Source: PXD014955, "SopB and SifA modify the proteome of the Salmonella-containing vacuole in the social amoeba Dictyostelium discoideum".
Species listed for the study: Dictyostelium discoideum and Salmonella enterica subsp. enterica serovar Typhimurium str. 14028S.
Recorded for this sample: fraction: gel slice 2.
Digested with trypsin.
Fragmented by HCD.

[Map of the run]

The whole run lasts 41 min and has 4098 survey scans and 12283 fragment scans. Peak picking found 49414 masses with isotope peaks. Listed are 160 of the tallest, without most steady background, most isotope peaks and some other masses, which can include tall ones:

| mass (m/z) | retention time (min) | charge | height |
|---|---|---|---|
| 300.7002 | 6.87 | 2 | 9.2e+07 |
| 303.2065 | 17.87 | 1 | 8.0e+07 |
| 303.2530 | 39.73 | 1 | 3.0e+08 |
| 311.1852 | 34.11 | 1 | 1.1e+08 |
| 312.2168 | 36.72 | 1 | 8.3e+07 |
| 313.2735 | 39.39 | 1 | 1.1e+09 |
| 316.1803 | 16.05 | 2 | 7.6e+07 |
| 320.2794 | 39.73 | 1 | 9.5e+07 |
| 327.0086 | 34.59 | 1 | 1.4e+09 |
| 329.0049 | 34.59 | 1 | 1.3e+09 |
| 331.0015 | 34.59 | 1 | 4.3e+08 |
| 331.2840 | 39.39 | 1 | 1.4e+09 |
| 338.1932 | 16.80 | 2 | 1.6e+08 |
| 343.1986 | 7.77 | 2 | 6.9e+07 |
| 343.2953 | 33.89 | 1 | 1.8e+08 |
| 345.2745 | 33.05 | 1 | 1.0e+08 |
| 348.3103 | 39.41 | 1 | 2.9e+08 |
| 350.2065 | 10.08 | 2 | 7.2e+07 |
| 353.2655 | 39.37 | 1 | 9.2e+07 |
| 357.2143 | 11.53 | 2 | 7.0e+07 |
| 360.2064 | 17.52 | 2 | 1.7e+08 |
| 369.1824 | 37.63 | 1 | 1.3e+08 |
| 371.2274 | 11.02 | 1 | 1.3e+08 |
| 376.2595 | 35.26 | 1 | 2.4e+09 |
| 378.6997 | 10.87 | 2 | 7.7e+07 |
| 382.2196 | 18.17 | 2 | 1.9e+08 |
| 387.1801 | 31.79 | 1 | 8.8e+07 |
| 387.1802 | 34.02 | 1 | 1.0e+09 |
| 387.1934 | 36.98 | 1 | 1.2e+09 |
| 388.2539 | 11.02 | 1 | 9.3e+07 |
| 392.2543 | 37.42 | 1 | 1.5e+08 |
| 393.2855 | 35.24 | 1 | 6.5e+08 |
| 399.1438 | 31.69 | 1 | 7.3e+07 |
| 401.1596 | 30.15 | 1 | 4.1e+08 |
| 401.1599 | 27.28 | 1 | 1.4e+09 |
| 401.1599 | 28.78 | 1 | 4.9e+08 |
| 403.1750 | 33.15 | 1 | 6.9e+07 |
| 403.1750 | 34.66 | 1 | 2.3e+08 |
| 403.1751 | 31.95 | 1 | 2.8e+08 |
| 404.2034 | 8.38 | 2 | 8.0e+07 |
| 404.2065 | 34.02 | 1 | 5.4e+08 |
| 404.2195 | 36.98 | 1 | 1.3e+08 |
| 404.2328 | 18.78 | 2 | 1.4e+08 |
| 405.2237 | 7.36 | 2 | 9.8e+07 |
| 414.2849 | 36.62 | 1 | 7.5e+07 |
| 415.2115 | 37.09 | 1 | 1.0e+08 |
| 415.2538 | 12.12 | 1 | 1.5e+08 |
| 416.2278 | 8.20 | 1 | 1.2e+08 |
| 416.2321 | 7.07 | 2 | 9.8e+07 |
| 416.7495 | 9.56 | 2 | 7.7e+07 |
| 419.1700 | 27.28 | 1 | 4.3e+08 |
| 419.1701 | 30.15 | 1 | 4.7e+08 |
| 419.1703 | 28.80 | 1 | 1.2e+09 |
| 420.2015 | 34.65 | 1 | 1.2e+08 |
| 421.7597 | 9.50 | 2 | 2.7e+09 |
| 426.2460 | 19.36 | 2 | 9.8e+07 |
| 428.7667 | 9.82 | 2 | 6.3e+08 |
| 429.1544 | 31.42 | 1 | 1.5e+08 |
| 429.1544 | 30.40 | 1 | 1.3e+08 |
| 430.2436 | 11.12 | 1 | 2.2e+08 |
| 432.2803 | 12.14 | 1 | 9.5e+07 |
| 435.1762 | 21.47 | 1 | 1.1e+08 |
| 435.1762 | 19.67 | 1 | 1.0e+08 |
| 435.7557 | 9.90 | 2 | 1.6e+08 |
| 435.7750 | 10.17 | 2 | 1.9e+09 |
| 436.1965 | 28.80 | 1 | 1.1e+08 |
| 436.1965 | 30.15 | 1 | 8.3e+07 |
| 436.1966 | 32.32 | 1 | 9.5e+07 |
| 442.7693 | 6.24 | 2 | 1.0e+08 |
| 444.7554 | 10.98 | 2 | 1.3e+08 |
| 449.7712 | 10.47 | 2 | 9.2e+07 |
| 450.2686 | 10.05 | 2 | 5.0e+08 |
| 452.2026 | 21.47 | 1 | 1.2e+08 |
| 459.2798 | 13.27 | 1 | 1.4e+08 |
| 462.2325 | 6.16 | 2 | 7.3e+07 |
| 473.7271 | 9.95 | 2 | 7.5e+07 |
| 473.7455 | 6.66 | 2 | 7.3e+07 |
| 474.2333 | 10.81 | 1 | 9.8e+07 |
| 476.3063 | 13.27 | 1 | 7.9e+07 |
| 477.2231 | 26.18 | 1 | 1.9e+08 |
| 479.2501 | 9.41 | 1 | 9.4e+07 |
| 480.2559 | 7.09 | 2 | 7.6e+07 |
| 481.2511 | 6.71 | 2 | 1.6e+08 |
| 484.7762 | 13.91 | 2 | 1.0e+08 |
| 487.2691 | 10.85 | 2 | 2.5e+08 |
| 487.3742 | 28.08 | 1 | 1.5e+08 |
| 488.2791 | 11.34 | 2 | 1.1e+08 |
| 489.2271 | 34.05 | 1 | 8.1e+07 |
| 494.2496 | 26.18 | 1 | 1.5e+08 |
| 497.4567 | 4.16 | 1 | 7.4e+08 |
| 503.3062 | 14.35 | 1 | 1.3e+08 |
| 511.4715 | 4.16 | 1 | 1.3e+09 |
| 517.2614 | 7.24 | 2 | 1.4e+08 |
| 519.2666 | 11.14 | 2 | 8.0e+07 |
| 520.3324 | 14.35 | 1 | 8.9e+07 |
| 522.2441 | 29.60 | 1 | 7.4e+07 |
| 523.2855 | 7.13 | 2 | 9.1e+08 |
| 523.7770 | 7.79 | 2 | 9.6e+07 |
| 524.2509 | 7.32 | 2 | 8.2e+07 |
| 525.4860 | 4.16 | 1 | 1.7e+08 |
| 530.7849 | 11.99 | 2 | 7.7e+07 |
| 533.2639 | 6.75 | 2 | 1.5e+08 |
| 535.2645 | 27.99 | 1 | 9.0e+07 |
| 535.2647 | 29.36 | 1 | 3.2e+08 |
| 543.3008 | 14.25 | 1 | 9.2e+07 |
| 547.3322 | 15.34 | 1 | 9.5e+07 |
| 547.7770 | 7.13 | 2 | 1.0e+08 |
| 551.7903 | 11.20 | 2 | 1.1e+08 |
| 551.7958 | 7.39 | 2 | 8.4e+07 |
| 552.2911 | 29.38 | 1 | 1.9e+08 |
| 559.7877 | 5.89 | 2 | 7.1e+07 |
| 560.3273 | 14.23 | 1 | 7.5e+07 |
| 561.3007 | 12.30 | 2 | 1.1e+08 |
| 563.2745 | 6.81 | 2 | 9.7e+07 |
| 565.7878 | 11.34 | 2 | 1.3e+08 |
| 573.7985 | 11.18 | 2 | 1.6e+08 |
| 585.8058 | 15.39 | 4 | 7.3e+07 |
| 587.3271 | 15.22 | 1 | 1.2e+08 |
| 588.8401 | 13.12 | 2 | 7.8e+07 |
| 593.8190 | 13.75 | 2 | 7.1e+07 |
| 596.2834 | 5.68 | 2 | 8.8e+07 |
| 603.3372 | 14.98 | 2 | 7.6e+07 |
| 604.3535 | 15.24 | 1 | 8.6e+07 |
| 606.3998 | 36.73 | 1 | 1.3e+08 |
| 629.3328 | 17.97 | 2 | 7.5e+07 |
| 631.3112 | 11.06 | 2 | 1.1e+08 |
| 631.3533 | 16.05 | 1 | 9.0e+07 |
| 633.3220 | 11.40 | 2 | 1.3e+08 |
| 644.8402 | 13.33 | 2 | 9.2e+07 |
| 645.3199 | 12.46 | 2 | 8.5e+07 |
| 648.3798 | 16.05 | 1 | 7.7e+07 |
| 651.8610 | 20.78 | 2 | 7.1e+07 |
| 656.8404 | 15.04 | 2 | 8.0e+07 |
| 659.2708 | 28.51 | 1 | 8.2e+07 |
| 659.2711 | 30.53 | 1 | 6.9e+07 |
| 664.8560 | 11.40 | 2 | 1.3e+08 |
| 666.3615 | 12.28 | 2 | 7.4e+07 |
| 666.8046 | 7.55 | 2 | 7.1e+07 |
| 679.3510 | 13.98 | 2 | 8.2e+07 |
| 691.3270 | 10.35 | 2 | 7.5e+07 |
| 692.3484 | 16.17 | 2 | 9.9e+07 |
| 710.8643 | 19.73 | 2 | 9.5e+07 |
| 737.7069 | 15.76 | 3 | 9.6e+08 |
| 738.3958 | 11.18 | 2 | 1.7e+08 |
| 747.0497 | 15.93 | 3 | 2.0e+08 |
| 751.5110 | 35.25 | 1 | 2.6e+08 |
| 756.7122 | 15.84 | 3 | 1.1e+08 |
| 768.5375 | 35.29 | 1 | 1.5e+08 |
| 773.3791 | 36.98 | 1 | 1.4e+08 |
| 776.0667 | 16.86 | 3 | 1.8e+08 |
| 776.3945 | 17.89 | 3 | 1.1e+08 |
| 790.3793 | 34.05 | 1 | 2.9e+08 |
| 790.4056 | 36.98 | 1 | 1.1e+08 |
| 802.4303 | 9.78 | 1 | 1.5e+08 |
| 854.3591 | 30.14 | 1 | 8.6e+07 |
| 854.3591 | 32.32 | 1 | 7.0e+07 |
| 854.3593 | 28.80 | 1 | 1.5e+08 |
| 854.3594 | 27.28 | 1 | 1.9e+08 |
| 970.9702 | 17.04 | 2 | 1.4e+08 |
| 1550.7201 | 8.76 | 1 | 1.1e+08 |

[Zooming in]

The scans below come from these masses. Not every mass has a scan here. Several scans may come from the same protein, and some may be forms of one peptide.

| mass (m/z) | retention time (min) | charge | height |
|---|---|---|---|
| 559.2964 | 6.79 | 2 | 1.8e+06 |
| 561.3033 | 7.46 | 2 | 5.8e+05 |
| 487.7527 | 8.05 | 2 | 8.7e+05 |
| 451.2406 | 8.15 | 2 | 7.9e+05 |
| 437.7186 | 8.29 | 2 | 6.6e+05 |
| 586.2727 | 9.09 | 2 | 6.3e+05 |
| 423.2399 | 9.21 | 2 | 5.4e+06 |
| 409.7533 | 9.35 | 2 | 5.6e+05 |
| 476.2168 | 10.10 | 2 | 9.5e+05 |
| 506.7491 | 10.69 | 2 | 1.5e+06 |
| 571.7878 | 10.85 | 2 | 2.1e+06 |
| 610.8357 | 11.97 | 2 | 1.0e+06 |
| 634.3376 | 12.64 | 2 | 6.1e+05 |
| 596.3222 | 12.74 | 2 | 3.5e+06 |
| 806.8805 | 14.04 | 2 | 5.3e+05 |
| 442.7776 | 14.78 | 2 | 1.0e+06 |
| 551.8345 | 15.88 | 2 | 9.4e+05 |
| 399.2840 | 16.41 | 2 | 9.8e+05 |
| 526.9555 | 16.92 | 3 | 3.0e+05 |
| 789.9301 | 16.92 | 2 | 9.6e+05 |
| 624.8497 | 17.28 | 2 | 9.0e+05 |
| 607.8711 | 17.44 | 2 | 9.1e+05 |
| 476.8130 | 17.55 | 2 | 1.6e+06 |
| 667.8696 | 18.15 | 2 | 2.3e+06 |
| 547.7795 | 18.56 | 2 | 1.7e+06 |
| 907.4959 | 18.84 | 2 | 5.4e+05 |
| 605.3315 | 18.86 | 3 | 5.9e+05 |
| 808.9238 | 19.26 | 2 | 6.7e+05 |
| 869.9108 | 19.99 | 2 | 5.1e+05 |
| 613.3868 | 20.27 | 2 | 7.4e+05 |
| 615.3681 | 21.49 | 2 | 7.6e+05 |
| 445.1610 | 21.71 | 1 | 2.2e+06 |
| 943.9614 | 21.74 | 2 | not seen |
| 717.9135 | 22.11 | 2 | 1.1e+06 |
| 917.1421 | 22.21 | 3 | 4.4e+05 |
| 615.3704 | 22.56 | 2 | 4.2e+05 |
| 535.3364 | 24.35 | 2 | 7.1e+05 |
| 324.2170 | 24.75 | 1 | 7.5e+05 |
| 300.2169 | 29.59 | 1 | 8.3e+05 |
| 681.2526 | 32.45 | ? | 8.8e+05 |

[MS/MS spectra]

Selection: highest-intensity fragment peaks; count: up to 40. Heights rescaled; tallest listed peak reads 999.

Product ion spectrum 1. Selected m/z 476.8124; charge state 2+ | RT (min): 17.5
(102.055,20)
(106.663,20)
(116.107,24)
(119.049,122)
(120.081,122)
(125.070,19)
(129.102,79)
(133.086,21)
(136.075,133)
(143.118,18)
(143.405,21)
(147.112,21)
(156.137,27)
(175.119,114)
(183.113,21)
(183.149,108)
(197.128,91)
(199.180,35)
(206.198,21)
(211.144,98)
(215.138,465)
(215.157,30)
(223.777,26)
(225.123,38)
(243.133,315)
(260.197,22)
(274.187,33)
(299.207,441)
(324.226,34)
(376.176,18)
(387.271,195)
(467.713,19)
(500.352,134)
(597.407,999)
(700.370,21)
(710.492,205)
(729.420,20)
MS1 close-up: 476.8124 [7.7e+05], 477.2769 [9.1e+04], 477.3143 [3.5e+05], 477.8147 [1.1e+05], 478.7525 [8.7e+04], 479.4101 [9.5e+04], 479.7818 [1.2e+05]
Fragment annotation: 175.119: y1 | 274.187: y2 | 387.271: y3 | 500.352: y4 | 597.407: y5 | 299.207: y5 2+ | 710.492: y6 | 243.133: b2 | 225.123: b2-H2O | 102.055: a1 | 215.138: a2 | 183.149: int LP-CO | 211.144: int LP | 324.226: int LLP
What it could be:
1. ELLPLLVR [confident, 99%]

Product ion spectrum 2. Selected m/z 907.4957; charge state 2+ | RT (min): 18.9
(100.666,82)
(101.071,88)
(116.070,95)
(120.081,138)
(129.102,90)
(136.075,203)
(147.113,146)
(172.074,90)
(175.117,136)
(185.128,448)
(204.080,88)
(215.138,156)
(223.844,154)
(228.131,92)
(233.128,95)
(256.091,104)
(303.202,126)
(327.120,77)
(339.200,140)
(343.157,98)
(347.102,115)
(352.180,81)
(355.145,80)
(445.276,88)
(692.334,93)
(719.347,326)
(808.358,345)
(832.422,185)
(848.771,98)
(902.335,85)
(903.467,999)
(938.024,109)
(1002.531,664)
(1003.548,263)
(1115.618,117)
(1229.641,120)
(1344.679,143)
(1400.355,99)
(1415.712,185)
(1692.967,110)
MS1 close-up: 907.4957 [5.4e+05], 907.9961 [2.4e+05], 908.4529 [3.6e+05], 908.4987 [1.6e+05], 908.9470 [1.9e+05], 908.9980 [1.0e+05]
Fragment annotation: 147.113: y1 | 303.202: y3 | 445.276: y5 | 719.347: y7 | 832.422: y8 | 903.467: y9 | 1002.531: y10 | 1115.618: y11 | 1229.641: y12 | 1344.679: y13 | 1415.712: y14 | 185.128: b2 | 129.102: y1-H2O | 215.138: int IT | 228.131: int NL | 343.157: int DNL
What it could be:
1. LAITADNLVALC[Carbamidomethyl]NAAGVK [confident, 99%]

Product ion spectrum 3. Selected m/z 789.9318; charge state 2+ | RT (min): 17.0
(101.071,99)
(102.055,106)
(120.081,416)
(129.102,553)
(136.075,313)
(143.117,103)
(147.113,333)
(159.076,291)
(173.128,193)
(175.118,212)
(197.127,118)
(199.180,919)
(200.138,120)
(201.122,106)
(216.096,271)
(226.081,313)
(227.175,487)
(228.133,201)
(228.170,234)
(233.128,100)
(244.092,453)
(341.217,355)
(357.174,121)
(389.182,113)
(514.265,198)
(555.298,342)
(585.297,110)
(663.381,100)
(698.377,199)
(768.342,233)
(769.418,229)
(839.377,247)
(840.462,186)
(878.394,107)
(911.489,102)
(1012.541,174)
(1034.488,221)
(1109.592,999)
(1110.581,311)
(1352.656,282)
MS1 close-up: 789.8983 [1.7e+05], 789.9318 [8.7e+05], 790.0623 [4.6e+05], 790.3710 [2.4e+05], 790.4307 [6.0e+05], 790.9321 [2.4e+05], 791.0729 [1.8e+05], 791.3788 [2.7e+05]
Fragment annotation: 147.113: y1 | 514.265: y4 | 585.297: y5 | 698.377: y6 | 769.418: y7 | 840.462: y8 | 911.489: y9 | 1012.541: y10 | 1109.592: y11 | 555.298: y11 2+ | 1352.656: y13 | 227.175: b2 | 341.217: b3 | 129.102: y1-H2O | 199.180: a2 | 200.138: int IN-CO | 216.096: int NE-CO | 226.081: int NE-H2O | 228.133: int IN | 244.092: int NE | 357.174: int INE | 102.055: imm E | 120.081: imm F | 136.075: imm Y
What it could be:
1. IINEPTAAALAYGFK [confident, 99%]

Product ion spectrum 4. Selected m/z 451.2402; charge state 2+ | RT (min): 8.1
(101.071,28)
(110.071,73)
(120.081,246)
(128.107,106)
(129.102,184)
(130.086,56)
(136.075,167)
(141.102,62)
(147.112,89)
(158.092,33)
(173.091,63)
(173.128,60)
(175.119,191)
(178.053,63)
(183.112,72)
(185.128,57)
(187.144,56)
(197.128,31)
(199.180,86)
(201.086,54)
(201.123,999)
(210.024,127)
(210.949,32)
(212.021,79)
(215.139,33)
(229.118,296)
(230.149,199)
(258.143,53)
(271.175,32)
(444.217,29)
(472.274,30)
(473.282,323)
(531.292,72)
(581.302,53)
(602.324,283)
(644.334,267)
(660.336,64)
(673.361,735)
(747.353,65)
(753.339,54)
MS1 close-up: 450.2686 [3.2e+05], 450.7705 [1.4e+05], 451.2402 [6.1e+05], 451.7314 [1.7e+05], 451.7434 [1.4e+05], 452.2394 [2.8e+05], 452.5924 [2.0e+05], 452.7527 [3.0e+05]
Fragment annotation: 175.119: y1 | 473.282: y4 | 602.324: y5 | 673.361: y6 | 229.118: b2 | 158.092: y1-NH3 | 271.175: y2-NH3 | 201.123: a2 | 173.091: int AE-CO | 185.128: int LA | 201.086: int AE | 101.071: imm Q
What it could be:
1. DLAEGQLR [confident, 98%]

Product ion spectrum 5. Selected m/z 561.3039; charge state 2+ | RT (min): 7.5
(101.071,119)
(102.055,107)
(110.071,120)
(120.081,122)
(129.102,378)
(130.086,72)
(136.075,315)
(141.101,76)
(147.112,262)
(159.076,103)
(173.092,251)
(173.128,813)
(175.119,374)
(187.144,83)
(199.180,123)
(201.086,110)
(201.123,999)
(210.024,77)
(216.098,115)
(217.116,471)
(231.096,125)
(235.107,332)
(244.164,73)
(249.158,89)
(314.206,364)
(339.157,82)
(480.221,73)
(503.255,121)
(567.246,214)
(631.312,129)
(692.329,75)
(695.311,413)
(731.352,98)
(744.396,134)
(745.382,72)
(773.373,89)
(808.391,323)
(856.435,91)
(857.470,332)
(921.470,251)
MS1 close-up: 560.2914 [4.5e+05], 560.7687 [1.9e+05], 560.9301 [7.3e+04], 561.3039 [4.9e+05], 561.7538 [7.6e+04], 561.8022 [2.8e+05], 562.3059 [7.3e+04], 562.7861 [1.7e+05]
Fragment annotation: 175.119: y1 | 480.221: y4 | 567.246: y5 | 695.311: y6 | 808.391: y7 | 921.470: y8 | 201.123: b2 | 314.206: b3 | 503.255: y5-CH4SO | 631.312: y6-CH4SO | 339.157: y6-H2O 2+ | 744.396: y7-CH4SO | 173.128: a2 | 216.098: int QS | 101.071: imm Q
What it could be:
1. TVLLQSGM[Oxidation]TR [confident, 99%]

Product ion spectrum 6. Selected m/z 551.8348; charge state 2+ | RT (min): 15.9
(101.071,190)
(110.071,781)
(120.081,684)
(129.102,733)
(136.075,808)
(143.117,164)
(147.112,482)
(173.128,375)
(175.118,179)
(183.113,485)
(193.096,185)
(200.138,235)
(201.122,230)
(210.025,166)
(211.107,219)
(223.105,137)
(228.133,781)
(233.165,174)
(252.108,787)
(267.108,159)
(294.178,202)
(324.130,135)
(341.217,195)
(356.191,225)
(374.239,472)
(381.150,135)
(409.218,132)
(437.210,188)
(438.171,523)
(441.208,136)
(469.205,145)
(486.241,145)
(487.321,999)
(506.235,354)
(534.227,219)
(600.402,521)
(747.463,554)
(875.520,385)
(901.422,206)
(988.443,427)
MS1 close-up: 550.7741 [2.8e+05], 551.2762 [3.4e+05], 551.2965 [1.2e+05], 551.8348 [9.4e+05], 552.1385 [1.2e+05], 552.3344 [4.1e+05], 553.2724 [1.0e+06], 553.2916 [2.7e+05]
Fragment annotation: 147.112: y1 | 374.239: y3 | 487.321: y4 | 600.402: y5 | 747.463: y6 | 875.520: y7 | 228.133: b2 | 356.191: b3 | 129.102: y1-H2O | 211.107: b2-NH3 | 200.138: a2 | 341.217: int IIN | 101.071: imm Q | 120.081: imm F
What it could be:
1. LNQFIINLK [confident, 99%]

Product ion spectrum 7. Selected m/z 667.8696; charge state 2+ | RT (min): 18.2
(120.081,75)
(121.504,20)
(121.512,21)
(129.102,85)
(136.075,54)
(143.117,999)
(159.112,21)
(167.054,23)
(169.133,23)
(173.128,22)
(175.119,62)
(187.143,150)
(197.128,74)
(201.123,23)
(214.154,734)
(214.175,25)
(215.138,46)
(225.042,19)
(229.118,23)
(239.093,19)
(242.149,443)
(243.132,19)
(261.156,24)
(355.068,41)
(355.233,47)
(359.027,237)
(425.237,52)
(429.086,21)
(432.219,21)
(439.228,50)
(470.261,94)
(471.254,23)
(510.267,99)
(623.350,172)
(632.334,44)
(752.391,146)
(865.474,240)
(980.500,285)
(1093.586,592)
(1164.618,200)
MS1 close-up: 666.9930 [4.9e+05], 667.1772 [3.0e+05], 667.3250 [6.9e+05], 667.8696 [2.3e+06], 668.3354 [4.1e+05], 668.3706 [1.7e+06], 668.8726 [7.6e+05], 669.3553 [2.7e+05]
Fragment annotation: 175.119: y1 | 439.228: y3 | 510.267: y4 | 623.350: y5 | 752.391: y6 | 865.474: y7 | 980.500: y8 | 1093.586: y9 | 1164.618: y10 | 242.149: b2 | 355.233: b3 | 470.261: b4 | 143.117: a1 | 214.154: a2 | 201.123: int LD-CO | 215.138: int LE-CO | 229.118: int LD | 243.132: int LE | 136.075: imm Y
What it could be:
1. [Carbamidomethyl]-LALDLEIATYR [leaning, 70%]
2. [Carbamidomethyl]-LALDIEIATYR [doubtful, 15%]

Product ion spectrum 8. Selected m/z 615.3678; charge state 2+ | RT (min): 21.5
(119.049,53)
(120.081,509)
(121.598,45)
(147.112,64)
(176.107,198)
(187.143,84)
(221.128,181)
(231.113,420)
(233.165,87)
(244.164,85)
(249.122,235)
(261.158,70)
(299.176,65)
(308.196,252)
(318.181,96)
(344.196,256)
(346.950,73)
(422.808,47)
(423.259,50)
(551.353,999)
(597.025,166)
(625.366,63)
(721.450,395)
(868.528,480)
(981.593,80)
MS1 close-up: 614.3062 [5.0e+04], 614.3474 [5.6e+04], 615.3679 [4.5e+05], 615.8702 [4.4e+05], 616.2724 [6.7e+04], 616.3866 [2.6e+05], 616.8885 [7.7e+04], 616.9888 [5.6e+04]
Fragment annotation: 147.112: y1 | 244.164: y2 | 551.353: y5 | 868.528: y8 | 249.122: b2 | 231.113: b2-H2O | 344.196: b3-H2O | 221.128: a2 | 233.165: int LF-CO | 261.158: int LF | 308.196: int LPP | 318.181: int LFG | 120.081: imm F
What it could be:
1. FTLFGLPPLPK [confident, 99%]

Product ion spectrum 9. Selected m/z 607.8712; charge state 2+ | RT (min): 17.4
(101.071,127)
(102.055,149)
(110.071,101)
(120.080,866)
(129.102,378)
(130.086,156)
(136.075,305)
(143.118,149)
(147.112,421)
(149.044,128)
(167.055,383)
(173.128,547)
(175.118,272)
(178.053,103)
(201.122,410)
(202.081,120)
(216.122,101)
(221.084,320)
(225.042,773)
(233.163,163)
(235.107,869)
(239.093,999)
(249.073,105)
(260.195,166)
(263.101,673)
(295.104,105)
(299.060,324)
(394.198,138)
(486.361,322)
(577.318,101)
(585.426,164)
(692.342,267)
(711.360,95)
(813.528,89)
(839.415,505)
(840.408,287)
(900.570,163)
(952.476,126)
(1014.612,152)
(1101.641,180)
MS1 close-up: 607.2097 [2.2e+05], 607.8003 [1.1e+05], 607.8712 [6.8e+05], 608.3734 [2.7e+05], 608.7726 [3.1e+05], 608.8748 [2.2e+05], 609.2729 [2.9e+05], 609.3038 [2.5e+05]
Fragment annotation: 147.112: y1 | 260.195: y2 | 486.361: y4 | 585.426: y5 | 900.570: y8 | 1014.612: y9 | 1101.641: y10 | 201.122: b2 | 129.102: y1-H2O | 130.086: y1-NH3 | 711.360: b7-H2O | 173.128: a2
What it could be:
1. LSNSDLVLLIK [confident, 99%]

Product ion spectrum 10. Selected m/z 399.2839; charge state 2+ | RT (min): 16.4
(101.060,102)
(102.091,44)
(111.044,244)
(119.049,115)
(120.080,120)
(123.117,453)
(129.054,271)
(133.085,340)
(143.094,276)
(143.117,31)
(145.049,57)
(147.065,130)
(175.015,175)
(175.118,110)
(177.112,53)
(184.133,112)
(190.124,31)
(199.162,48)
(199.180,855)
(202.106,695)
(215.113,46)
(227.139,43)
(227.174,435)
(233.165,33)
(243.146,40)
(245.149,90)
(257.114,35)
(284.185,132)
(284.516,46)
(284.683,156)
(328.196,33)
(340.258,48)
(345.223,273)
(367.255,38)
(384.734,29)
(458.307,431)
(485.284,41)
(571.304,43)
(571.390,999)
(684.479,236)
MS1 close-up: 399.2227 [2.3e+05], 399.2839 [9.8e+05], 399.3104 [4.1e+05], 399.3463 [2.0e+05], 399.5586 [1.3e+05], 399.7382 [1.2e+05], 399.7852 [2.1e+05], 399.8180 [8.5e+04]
Fragment annotation: 175.118: y1 | 345.223: y3 | 458.307: y4 | 571.390: y5 | 684.479: y6 | 227.174: b2 | 340.258: b3 | 215.113: y2-NH3 | 328.196: y3-NH3 | 199.180: a2
What it could be:
1. LLLLLGR [confident, 98%]

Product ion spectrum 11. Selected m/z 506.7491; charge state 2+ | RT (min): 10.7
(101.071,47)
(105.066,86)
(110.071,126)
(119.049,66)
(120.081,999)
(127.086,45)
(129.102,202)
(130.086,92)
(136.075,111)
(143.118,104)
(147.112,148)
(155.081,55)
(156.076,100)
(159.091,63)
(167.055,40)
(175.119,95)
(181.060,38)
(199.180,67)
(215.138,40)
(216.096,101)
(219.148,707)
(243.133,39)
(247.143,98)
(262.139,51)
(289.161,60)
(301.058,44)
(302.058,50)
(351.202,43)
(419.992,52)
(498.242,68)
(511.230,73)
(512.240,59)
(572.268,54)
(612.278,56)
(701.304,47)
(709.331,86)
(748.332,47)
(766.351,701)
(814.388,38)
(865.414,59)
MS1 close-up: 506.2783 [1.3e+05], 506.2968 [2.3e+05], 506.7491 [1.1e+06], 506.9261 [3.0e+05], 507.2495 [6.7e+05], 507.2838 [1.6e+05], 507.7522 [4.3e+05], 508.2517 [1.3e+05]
Fragment annotation: 147.112: y1 | 351.202: y3 | 511.230: y4 | 612.278: y5 | 709.331: y6 | 766.351: y7 | 865.414: y8 | 247.143: b2 | 129.102: y1-H2O | 130.086: y1-NH3 | 701.304: b7-H2O | 219.148: a2 | 127.086: int GP-CO | 155.081: int GP | 120.081: imm F
What it could be:
1. FVGPTC[Carbamidomethyl]GFK [confident, 99%]

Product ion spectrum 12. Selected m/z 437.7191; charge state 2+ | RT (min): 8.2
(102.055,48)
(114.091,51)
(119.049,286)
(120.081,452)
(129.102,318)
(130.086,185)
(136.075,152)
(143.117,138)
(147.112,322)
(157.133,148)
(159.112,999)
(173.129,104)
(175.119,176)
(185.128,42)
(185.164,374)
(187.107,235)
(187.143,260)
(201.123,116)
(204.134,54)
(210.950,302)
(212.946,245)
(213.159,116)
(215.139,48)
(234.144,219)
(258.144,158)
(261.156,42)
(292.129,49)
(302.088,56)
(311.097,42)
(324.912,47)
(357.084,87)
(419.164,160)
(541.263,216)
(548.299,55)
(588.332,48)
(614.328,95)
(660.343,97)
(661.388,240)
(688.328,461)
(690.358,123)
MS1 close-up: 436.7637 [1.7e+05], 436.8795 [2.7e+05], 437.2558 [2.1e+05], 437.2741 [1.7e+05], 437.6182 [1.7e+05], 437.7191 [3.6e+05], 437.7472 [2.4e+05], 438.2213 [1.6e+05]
Fragment annotation: 147.112: y1 | 234.144: y2 | 541.263: y5 | 688.328: y6 | 187.107: b2 | 129.102: y1-H2O | 130.086: y1-NH3 | 159.112: a2 | 292.129: int FGS | 120.081: imm F | 136.075: imm Y
What it could be:
1. SVFGSYSK [confident, 98%]

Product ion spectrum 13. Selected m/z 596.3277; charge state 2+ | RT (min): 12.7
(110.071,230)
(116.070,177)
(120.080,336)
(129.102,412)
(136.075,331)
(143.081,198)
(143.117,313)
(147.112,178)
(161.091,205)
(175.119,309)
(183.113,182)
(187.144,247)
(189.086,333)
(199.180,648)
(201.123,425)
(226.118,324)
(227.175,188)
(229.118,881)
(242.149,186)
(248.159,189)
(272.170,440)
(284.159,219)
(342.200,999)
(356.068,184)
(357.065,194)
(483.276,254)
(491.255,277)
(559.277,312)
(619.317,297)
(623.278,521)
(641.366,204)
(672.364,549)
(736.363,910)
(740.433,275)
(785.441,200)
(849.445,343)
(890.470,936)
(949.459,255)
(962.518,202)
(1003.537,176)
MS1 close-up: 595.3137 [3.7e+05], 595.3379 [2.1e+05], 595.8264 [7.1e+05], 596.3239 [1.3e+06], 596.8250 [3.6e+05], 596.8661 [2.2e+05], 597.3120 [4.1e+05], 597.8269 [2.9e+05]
Fragment annotation: 147.112: y1 | 623.278: y5 | 736.363: y6 | 849.445: y7 | 229.118: b2 | 342.200: b3 | 129.102: y1-H2O | 559.277: y5-CH4SO | 672.364: y6-CH4SO | 201.123: a2
What it could be:
1. IDLIITNM[Oxidation]NK picked at isotope +1 [confident, 99%]

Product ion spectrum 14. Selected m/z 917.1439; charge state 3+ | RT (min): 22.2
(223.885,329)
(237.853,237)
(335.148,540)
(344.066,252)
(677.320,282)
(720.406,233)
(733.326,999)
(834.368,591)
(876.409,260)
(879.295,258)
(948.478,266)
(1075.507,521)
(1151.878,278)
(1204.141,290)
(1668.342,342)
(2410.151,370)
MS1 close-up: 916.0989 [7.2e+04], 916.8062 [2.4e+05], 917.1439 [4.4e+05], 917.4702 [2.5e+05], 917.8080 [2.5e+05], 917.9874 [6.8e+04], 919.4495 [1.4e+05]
Fragment annotation: 335.148: y2 | 733.326: y6 | 834.368: y7 | 1075.507: y9
What it could be:
1. TETITIQSVYEVPLVQITPVSDC[Carbamidomethyl]R picked at isotope +1 [tentative, 60%]

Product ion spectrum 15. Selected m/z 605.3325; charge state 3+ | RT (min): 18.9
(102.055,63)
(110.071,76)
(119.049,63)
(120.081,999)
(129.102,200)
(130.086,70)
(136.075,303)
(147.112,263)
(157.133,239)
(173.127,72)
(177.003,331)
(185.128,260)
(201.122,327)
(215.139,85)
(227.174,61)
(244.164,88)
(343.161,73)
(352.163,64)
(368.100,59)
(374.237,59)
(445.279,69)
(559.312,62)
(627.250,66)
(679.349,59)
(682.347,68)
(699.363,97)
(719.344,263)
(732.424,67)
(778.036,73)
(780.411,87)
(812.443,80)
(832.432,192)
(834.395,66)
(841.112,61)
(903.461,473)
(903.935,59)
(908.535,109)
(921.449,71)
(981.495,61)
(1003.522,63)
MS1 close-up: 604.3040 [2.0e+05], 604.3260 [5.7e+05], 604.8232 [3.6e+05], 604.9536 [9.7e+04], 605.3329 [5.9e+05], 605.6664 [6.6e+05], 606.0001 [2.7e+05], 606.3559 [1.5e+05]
Same neutral mass as scan 2, at another charge and at about the same time. The peaks in common include scan 2's b2, y1, y5, y7, y8 and y9.
Fragment annotation: 147.112: y1 | 374.237: y4 | 445.279: y5 | 559.312: y6 | 719.344: y7 | 832.432: y8 | 903.461: y9 | 185.128: b2 | 699.363: b7 | 812.443: b8 | 129.102: y1-H2O | 130.086: y1-NH3 | 682.347: b7-NH3 | 157.133: a2 | 343.161: int DNL
What it could be:
1. LAITADNLVALC[Carbamidomethyl]NAAGVK [confident, 99%]

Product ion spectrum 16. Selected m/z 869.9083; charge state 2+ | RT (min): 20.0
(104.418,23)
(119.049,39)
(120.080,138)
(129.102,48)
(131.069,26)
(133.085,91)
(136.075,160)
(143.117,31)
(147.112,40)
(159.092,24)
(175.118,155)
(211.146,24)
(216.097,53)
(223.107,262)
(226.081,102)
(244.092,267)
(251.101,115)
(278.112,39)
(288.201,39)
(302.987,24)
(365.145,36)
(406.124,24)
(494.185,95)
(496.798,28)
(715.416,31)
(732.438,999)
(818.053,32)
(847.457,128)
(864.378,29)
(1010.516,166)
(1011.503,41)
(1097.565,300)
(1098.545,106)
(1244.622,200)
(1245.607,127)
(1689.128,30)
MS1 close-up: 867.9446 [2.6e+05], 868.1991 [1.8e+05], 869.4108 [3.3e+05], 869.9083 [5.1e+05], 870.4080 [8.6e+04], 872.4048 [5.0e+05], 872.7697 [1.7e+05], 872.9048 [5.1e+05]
Fragment annotation: 175.118: y1 | 288.201: y2 | 732.438: y6 | 847.457: y7 | 1010.516: y8 | 1097.565: y9 | 1244.622: y10 | 251.101: b2 | 365.145: b3 | 494.185: b4 | 715.416: y6-NH3 | 223.107: a2 | 216.097: int NE-CO | 226.081: int NE-H2O | 244.092: int NE | 278.112: int YN | 120.080: imm F | 136.075: imm Y
What it could be:
1. SYNEFSYDPSFLLR picked at isotope +1 [confident, 99%]

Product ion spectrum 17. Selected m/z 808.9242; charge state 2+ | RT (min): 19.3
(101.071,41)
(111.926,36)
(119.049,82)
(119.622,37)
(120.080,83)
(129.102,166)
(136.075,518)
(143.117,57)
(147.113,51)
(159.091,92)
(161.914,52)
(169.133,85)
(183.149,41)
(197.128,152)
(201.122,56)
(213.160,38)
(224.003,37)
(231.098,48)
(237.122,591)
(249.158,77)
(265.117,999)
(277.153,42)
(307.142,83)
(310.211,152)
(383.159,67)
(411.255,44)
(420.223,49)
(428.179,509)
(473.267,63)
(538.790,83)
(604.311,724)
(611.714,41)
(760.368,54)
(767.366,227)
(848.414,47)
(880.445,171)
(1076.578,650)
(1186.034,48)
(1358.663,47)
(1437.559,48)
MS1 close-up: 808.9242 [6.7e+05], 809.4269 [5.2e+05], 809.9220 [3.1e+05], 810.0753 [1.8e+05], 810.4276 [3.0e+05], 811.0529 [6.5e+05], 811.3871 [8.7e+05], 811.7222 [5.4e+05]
Fragment annotation: 147.113: y1 | 307.142: y2 | 420.223: y3 | 604.311: y5 | 767.366: y6 | 880.445: y7 | 1076.578: y9 | 538.790: y9 2+ | 265.117: b2 | 428.179: b3 | 129.102: y1-H2O | 237.122: a2 | 169.133: int PV-CO | 197.128: int PV | 201.122: int SI | 213.160: int VL | 249.158: int YL-CO | 277.153: int YL | 310.211: int LPV | 136.075: imm Y
What it could be:
1. TYYLPVLYPSIC[Carbamidomethyl]K [confident, 99%]

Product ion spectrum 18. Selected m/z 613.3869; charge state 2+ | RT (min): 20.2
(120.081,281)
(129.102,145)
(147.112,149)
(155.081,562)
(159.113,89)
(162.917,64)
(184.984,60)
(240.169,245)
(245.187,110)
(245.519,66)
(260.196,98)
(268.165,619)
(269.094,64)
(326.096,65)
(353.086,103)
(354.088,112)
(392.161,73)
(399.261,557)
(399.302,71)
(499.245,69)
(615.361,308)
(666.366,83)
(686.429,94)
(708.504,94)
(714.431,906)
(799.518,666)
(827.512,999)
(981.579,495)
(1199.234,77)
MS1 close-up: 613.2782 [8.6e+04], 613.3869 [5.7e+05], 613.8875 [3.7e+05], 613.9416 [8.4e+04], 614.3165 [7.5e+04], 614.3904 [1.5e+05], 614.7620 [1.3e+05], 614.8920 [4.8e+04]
Fragment annotation: 245.187: y2 | 399.261: y4 | 615.361: b5 | 714.431: b6 | 827.512: b7 | 981.579: b9 | 799.518: a7 | 155.081: int PG | 268.165: int LPG
What it could be:
1. RVPYVVLPGLI [fairly confident, 90%]

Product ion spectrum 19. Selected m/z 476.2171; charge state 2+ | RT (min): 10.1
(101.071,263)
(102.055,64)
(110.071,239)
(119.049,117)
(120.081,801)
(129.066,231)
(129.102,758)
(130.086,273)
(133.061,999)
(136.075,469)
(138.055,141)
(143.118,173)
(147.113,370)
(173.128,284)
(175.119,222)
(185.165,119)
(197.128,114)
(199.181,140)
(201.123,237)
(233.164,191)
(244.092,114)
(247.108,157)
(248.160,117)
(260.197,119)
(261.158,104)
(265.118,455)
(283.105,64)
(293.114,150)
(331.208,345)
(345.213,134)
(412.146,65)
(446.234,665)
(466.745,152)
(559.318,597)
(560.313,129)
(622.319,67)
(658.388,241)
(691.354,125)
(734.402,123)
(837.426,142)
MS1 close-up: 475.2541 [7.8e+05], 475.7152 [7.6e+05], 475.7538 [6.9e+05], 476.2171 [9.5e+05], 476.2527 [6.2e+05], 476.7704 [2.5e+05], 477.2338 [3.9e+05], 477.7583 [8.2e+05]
Fragment annotation: no ion series assigned
What it could be: unassigned

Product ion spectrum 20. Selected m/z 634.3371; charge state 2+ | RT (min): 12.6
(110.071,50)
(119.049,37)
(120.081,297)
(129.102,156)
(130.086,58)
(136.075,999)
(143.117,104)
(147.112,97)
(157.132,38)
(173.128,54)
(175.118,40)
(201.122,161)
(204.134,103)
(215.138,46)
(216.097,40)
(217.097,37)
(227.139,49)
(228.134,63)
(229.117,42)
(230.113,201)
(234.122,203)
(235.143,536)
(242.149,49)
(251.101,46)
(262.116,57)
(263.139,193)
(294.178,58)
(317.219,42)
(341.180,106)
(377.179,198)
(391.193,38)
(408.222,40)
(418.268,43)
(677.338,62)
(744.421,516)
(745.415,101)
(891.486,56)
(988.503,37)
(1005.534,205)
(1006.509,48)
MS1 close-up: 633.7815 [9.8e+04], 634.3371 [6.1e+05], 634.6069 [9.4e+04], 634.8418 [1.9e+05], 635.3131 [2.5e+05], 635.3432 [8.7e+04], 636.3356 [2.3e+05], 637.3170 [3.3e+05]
Fragment annotation: 147.112: y1 | 204.134: y2 | 317.219: y3 | 418.268: y4 | 744.421: y7 | 891.486: y8 | 1005.534: y9 | 263.139: b2 | 377.179: b3 | 129.102: y1-H2O | 130.086: y1-NH3 | 988.503: y9-NH3 | 235.143: a2 | 215.138: int TL | 230.113: int TQ | 234.122: int NF-CO | 262.116: int NF | 120.081: imm F | 136.075: imm Y
What it could be:
1. YVNFPTQTLGK [confident, 99%]

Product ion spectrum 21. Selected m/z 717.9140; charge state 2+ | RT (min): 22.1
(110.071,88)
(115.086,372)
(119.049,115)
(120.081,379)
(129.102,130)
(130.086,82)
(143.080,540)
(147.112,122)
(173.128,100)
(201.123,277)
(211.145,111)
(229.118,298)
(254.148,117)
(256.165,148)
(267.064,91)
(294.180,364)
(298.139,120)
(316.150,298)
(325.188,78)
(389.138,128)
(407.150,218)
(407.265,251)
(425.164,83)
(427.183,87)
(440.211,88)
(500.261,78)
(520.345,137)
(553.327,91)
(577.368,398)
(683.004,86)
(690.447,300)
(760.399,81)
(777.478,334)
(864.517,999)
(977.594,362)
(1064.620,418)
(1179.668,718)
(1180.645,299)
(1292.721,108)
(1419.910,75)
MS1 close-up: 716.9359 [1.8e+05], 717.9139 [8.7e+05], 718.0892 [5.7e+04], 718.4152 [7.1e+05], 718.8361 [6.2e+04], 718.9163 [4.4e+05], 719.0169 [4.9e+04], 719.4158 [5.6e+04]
Fragment annotation: 147.112: y1 | 294.180: y2 | 407.265: y3 | 520.345: y4 | 577.368: y5 | 690.447: y6 | 777.478: y7 | 864.517: y8 | 977.594: y9 | 1064.620: y10 | 1179.668: y11 | 1292.721: y12 | 143.080: b2 | 256.165: b3 | 129.102: y1-H2O | 130.086: y1-NH3 | 440.211: b5-H2O | 115.086: a2 | 173.128: int SL-CO | 201.123: int SL | 229.118: int LD | 298.139: int LDS-H2O | 316.150: int LDS | 120.081: imm F
What it could be:
1. AALDSLSSIGLIFK [confident, 99%]

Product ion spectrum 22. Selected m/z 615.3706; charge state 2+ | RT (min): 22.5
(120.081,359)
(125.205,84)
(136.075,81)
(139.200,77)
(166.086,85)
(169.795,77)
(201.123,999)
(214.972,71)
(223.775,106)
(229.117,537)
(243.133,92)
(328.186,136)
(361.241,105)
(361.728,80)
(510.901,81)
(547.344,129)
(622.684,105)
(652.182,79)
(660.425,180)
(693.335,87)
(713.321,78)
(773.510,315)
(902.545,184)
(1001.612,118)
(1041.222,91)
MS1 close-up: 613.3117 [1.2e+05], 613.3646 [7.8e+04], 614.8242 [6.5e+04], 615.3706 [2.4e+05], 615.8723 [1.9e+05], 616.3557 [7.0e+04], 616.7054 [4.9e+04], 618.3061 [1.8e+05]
Fragment annotation: 361.241: y3 | 547.344: y5 | 660.425: y6 | 773.510: y7 | 902.545: y8 | 1001.612: y9 | 229.117: b2 | 328.186: b3 | 201.123: a2 | 243.133: int EI
What it could be:
1. DIVEILSVTLK [confident, 99%]

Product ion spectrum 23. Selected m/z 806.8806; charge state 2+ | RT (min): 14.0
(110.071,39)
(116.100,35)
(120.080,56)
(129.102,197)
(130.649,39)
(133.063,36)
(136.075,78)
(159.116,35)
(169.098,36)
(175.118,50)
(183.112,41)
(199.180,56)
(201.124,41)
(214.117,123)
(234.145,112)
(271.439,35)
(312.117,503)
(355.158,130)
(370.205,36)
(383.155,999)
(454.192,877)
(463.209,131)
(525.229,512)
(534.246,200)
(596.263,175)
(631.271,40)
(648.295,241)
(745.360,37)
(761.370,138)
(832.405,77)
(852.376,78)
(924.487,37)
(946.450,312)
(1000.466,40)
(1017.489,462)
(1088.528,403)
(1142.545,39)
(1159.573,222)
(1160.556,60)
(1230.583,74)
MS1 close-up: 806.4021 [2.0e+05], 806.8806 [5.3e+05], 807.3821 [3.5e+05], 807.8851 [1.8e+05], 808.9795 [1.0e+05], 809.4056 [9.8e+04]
Fragment annotation: 234.145: y2 | 463.209: y5 | 534.246: y6 | 648.295: y7 | 761.370: y8 | 832.405: y9 | 946.450: y10 | 1017.489: y11 | 1088.528: y12 | 1159.573: y13 | 1230.583: y14 | 312.117: b3 | 383.155: b4 | 454.192: b5 | 525.229: b6 | 596.263: b7 | 852.376: b10 | 129.102: y1-H2O | 631.271: y7-NH3 | 1000.466: y11-NH3 | 1142.545: y13-NH3 | 355.158: a4 | 214.117: int AAA | 370.205: int ANAL
What it could be:
1. [Gln->pyro-Glu]-QEAAAAAANALNAGGDSK [confident, 99%]

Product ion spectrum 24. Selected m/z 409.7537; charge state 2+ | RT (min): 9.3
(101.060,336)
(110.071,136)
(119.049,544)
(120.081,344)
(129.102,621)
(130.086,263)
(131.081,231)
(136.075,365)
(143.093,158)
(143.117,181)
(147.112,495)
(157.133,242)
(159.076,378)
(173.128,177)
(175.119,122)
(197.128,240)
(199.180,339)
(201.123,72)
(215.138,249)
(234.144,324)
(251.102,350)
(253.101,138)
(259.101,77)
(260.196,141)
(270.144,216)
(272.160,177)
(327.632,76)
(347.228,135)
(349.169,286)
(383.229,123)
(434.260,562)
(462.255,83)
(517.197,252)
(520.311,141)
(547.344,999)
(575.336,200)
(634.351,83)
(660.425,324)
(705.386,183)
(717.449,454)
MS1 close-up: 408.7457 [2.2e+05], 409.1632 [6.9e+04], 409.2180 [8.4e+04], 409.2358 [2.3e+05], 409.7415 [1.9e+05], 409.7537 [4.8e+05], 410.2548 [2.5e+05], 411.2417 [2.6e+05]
Fragment annotation: 147.112: y1 | 260.196: y2 | 347.228: y3 | 434.260: y4 | 547.344: y5 | 660.425: y6 | 717.449: y7 | 159.076: b2 | 272.160: b3 | 129.102: y1-H2O | 130.086: y1-NH3 | 131.081: a2
What it could be:
1. TGIISSIK [confident, 99%]

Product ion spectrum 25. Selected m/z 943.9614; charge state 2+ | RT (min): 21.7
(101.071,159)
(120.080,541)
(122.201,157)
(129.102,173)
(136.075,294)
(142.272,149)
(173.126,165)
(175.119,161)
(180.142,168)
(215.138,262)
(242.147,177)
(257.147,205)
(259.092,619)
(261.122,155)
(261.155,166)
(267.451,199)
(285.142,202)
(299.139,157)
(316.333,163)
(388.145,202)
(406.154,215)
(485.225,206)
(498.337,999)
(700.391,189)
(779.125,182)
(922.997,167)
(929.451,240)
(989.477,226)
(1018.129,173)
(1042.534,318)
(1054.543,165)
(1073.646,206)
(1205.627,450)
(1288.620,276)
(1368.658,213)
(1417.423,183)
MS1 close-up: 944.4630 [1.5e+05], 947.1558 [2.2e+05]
Fragment annotation: 175.119: y1 | 498.337: y4 | 700.391: y6 | 929.451: y8 | 1042.534: y9 | 1205.627: y10 | 1368.658: y11 | 259.092: b2 | 406.154: b3 | 388.145: b3-H2O | 261.155: int FL | 120.080: imm F | 136.075: imm Y
What it could be:
1. EEFLYYLNDSDPLLR [confident, 99%]

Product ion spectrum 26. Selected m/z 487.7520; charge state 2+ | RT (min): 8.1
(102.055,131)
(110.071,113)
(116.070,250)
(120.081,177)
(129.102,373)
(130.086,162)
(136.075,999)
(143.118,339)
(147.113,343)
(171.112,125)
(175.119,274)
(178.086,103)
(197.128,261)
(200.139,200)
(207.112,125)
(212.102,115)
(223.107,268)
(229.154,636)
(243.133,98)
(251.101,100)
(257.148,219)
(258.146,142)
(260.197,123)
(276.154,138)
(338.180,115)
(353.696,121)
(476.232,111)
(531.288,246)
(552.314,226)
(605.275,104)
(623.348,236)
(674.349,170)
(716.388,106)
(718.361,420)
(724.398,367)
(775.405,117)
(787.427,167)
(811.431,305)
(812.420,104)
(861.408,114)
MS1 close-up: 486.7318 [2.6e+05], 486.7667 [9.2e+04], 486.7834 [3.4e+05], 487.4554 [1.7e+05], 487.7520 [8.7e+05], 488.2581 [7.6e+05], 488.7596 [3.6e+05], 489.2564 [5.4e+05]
Fragment annotation: 175.119: y1 | 338.180: y2 | 552.314: y4 | 623.348: y5 | 724.398: y6 | 811.431: y7 | 251.101: b2 | 353.696: y6-H2O 2+ | 223.107: a2 | 136.075: imm Y
What it could be:
1. YSTATIYR [fairly confident, 95%]

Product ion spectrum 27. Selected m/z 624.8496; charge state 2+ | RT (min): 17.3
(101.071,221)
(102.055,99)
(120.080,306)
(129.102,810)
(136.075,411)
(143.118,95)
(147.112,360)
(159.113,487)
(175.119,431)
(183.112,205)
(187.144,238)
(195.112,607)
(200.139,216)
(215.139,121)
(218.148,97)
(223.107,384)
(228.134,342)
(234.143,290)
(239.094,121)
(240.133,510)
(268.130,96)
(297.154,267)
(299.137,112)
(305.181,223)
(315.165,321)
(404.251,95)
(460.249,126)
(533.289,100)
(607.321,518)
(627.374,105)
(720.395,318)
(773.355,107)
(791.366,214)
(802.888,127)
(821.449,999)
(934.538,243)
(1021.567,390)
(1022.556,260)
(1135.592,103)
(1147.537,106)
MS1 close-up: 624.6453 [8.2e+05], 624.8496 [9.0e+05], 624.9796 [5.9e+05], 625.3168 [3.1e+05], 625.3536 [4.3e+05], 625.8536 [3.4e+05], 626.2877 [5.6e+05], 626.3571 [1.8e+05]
Fragment annotation: 175.119: y1 | 460.249: y4 | 607.321: y5 | 720.395: y6 | 821.449: y7 | 934.538: y8 | 1021.567: y9 | 1135.592: y10 | 228.134: b2 | 315.165: b3 | 297.154: b3-H2O | 200.139: a2 | 187.144: int IT-CO | 215.139: int IT | 120.080: imm F
What it could be:
1. INSITIFGIDR [confident, 99%]

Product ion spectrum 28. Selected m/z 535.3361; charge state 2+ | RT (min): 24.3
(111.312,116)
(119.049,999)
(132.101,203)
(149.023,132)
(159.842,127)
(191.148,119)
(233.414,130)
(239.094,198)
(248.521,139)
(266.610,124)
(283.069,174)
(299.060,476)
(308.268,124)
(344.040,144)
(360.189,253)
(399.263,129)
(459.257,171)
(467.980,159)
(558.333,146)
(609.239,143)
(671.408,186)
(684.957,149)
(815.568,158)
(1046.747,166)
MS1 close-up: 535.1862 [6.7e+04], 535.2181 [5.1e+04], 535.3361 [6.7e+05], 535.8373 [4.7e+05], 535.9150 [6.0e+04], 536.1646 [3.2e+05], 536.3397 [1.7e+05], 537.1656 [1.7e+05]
Fragment annotation: 132.101: y1 | 360.189: b3 | 459.257: b4 | 671.408: b6
What it could be:
1. VPYVVLPGLI [confident, 99%]

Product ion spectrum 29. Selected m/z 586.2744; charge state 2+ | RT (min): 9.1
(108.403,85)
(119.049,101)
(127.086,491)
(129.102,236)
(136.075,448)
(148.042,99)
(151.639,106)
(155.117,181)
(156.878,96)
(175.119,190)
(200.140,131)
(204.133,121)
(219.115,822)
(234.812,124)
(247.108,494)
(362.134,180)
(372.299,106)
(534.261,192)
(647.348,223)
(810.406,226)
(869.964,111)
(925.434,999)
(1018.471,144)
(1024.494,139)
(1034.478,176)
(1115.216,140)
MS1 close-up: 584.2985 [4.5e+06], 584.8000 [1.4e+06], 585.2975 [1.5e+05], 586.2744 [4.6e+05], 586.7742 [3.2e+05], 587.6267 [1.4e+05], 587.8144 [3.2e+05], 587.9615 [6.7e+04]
Fragment annotation: 175.119: y1 | 534.261: y5 | 647.348: y6 | 810.406: y7 | 925.434: y8 | 1024.494: y9 | 247.108: b2 | 362.134: b3 | 219.115: a2 | 136.075: imm Y
What it could be:
1. M[Oxidation]VDYLNSTGR [confident, 99%]

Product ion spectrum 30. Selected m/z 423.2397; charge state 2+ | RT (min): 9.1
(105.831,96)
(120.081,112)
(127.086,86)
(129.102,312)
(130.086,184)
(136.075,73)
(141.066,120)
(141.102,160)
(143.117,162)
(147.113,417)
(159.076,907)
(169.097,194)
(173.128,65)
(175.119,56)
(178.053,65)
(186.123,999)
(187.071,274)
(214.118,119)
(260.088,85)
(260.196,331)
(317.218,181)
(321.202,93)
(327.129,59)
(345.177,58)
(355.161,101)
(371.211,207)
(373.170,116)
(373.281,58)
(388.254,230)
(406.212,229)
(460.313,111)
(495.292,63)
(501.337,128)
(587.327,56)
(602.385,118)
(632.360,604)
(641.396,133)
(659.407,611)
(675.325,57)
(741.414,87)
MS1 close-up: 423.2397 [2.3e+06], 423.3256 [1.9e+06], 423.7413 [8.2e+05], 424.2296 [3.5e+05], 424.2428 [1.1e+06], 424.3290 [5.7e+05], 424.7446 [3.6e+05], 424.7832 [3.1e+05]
Fragment annotation: 147.113: y1 | 260.196: y2 | 317.218: y3 | 388.254: y4 | 501.337: y5 | 602.385: y6 | 659.407: y7 | 187.071: b2 | 129.102: y1-H2O | 130.086: y1-NH3 | 641.396: y7-H2O | 321.202: y7-H2O 2+ | 327.129: b4-H2O | 159.076: a2
What it could be:
1. DAGTIAGLK [confident, 99%]

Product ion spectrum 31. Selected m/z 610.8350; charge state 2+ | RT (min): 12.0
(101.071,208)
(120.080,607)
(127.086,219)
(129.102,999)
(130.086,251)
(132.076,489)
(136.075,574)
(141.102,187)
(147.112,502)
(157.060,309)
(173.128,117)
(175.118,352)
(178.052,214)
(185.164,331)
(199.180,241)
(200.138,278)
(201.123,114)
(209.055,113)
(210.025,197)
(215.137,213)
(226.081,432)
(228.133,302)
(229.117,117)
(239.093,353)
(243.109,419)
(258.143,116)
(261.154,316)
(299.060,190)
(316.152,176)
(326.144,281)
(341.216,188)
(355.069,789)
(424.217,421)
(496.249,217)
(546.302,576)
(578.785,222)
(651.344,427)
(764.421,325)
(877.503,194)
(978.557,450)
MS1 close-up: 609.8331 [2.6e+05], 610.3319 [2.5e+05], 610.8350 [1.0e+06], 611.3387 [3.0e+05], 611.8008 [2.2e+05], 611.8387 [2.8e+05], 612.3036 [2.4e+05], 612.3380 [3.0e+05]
Fragment annotation: 147.112: y1 | 261.154: y2 | 424.217: y3 | 651.344: y5 | 764.421: y6 | 877.503: y7 | 978.557: y8 | 243.109: b2 | 129.102: y1-H2O | 130.086: y1-NH3 | 226.081: b2-NH3 | 326.144: b3-H2O | 341.216: int LIN | 101.071: imm Q | 136.075: imm Y
What it could be:
1. NQTLINIYNK [confident, 99%]

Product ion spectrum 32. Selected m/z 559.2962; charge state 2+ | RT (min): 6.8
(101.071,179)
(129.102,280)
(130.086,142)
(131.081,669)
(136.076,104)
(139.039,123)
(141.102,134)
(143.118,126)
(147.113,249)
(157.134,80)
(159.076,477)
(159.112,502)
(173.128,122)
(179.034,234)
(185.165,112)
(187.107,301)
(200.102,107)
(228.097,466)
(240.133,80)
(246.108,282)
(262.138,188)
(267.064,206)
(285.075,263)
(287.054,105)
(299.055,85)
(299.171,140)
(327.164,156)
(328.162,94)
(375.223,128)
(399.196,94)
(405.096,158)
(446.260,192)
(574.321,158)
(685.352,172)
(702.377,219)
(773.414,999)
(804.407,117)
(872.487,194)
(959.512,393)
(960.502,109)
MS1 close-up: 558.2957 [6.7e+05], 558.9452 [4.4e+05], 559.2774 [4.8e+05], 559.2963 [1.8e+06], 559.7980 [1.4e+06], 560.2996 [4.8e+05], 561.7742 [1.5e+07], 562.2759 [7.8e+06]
Fragment annotation: 147.113: y1 | 262.138: y2 | 375.223: y3 | 446.260: y4 | 574.321: y5 | 702.377: y6 | 773.414: y7 | 872.487: y8 | 959.512: y9 | 159.076: b2 | 246.108: b3 | 129.102: y1-H2O | 130.086: y1-NH3 | 685.352: y6-NH3 | 228.097: b3-H2O | 327.164: b4-H2O | 131.081: a2 | 159.112: int SV-CO | 187.107: int SV | 200.102: int AQ | 299.171: int VAQ | 328.162: int AQQ | 399.196: int AQQA | 101.071: imm Q
What it could be:
1. SASVAQQALDK [confident, 99%]

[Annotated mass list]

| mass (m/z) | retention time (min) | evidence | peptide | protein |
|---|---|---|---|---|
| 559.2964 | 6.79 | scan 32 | SASVAQQALDK | aco2 |
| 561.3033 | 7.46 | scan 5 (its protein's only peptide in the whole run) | TVLLQSGM[Oxidation]TR | hmgB (rests on one peptide) |
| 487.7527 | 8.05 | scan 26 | YSTATIYR | Nucleolar pre-ribosomal-associated protein 1 C-terminal domain-containing protein (Q54RN6) |
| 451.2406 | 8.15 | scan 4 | DLAEGQLR | cox1/2 |
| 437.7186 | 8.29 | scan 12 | SVFGSYSK | DDB_G0271238 |
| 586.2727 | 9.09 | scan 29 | M[Oxidation]VDYLNSTGR | aco2 |
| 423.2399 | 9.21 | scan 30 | DAGTIAGLK | mhsp70 |
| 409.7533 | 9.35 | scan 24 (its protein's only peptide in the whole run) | TGIISSIK | Solute carrier family 35 member F2 (Q54KZ9) (rests on one peptide) |
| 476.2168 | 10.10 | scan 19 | not assigned | - |
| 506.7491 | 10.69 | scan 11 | FVGPTC[Carbamidomethyl]GFK | DDB_G0271238 |
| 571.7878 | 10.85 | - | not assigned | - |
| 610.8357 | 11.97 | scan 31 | NQTLINIYNK | Nucleolar pre-ribosomal-associated protein 1 C-terminal domain-containing protein (Q54RN6) |
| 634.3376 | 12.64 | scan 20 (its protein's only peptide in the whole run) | YVNFPTQTLGK | slc35b2 (rests on one peptide) |
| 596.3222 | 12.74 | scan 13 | IDLIITNM[Oxidation]NK picked at isotope +1 | DDB_G0271238 |
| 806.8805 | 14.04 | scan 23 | [Gln->pyro-Glu]-QEAAAAAANALNAGGDSK | RapGAP/RanGAP domain-containing protein (Q54P30) |
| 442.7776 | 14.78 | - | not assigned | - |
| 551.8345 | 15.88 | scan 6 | LNQFIINLK | Nucleolar pre-ribosomal-associated protein 1 C-terminal domain-containing protein (Q54RN6) |
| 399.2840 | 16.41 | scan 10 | LLLLLGR | htt |
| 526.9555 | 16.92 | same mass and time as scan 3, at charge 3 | IINEPTAAALAYGFK | mhsp70 |
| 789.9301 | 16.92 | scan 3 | IINEPTAAALAYGFK | mhsp70 |
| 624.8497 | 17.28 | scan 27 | INSITIFGIDR | htt |
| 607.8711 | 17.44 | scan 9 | LSNSDLVLLIK | Nucleolar pre-ribosomal-associated protein 1 C-terminal domain-containing protein (Q54RN6) |
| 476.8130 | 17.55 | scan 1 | ELLPLLVR | RapGAP/RanGAP domain-containing protein (Q54P30) |
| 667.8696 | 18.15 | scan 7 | [Carbamidomethyl]-LALDLEIATYR (I or L uncertain) | KRT1 of Homo sapiens (or a close relative), a contaminant |
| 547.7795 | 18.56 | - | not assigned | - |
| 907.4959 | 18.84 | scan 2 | LAITADNLVALC[Carbamidomethyl]NAAGVK | rplp1B |
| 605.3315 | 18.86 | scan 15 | LAITADNLVALC[Carbamidomethyl]NAAGVK | rplp1B |
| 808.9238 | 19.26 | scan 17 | TYYLPVLYPSIC[Carbamidomethyl]K | RapGAP/RanGAP domain-containing protein (Q54P30) |
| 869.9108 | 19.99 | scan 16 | SYNEFSYDPSFLLR picked at isotope +1 | Nucleolar pre-ribosomal-associated protein 1 C-terminal domain-containing protein (Q54RN6) |
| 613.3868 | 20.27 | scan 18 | RVPYVVLPGLI | Delta(14)-sterol reductase (Q55GJ9) |
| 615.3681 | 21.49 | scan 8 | FTLFGLPPLPK | mhsp70 |
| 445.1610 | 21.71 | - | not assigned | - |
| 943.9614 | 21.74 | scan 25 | EEFLYYLNDSDPLLR | htt |
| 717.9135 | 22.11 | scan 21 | AALDSLSSIGLIFK | RapGAP/RanGAP domain-containing protein (Q54P30) |
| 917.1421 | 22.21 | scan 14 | TETITIQSVYEVPLVQITPVSDC[Carbamidomethyl]R picked at isotope +1 (uncertain) | DDB_G0271238, if the peptide is right |
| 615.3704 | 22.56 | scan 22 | DIVEILSVTLK | RapGAP/RanGAP domain-containing protein (Q54P30) |
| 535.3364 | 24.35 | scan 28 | VPYVVLPGLI | Delta(14)-sterol reductase (Q55GJ9) |
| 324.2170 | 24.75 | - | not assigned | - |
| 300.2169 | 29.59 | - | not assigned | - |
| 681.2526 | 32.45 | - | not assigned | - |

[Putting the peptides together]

- Scans 1, 17, 21, 22 and 23: 5 peptides of RapGAP/RanGAP domain-containing protein (DDB_G0284825, Q54P30). These scans cover residues 286-298, 838-848, 901-914, 1007-1024 and 1538-1545 of its 1640 residues.
- Scans 3, 8 and 30: 3 peptides of Heat shock 70 kDa protein, mitochondrial (mhsp70, Q8I0H7). These scans cover residues 184-192, 196-210 and 480-490 of its 658 residues.
- Scans 6, 9, 16, 26 and 31: 5 peptides of Nucleolar pre-ribosomal-associated protein 1 C-terminal domain-containing protein (DDB_G0283013, Q54RN6). These scans cover residues 526-534, 1211-1218, 1707-1720, 1789-1798 and 2084-2094 of its 2293 residues.
- Scans 10, 25 and 27: 3 peptides of HD protein homolog (htt, Q76P24). These scans cover residues 579-593, 1016-1026 and 1770-1776 of its 3095 residues.
- Scans 11, 12 and 13: 3 peptides of Putative uncharacterized protein DDB_G0271238 (DDB_G0271238, Q55B99). These scans cover residues 174-182, 529-536 and 914-923 of its 1193 residues. Scan 14 may belong here too.
- Scans 18 and 28: 2 peptides of Delta(14)-sterol reductase (DDB_G0267448, Q55GJ9). These scans cover residues 371-381 of its 381 residues.
- Scans 29 and 32: 2 peptides of Probable aconitate hydratase, mitochondrial (aco2, Q54XS2). These scans cover residues 290-299 and 383-393 of its 771 residues.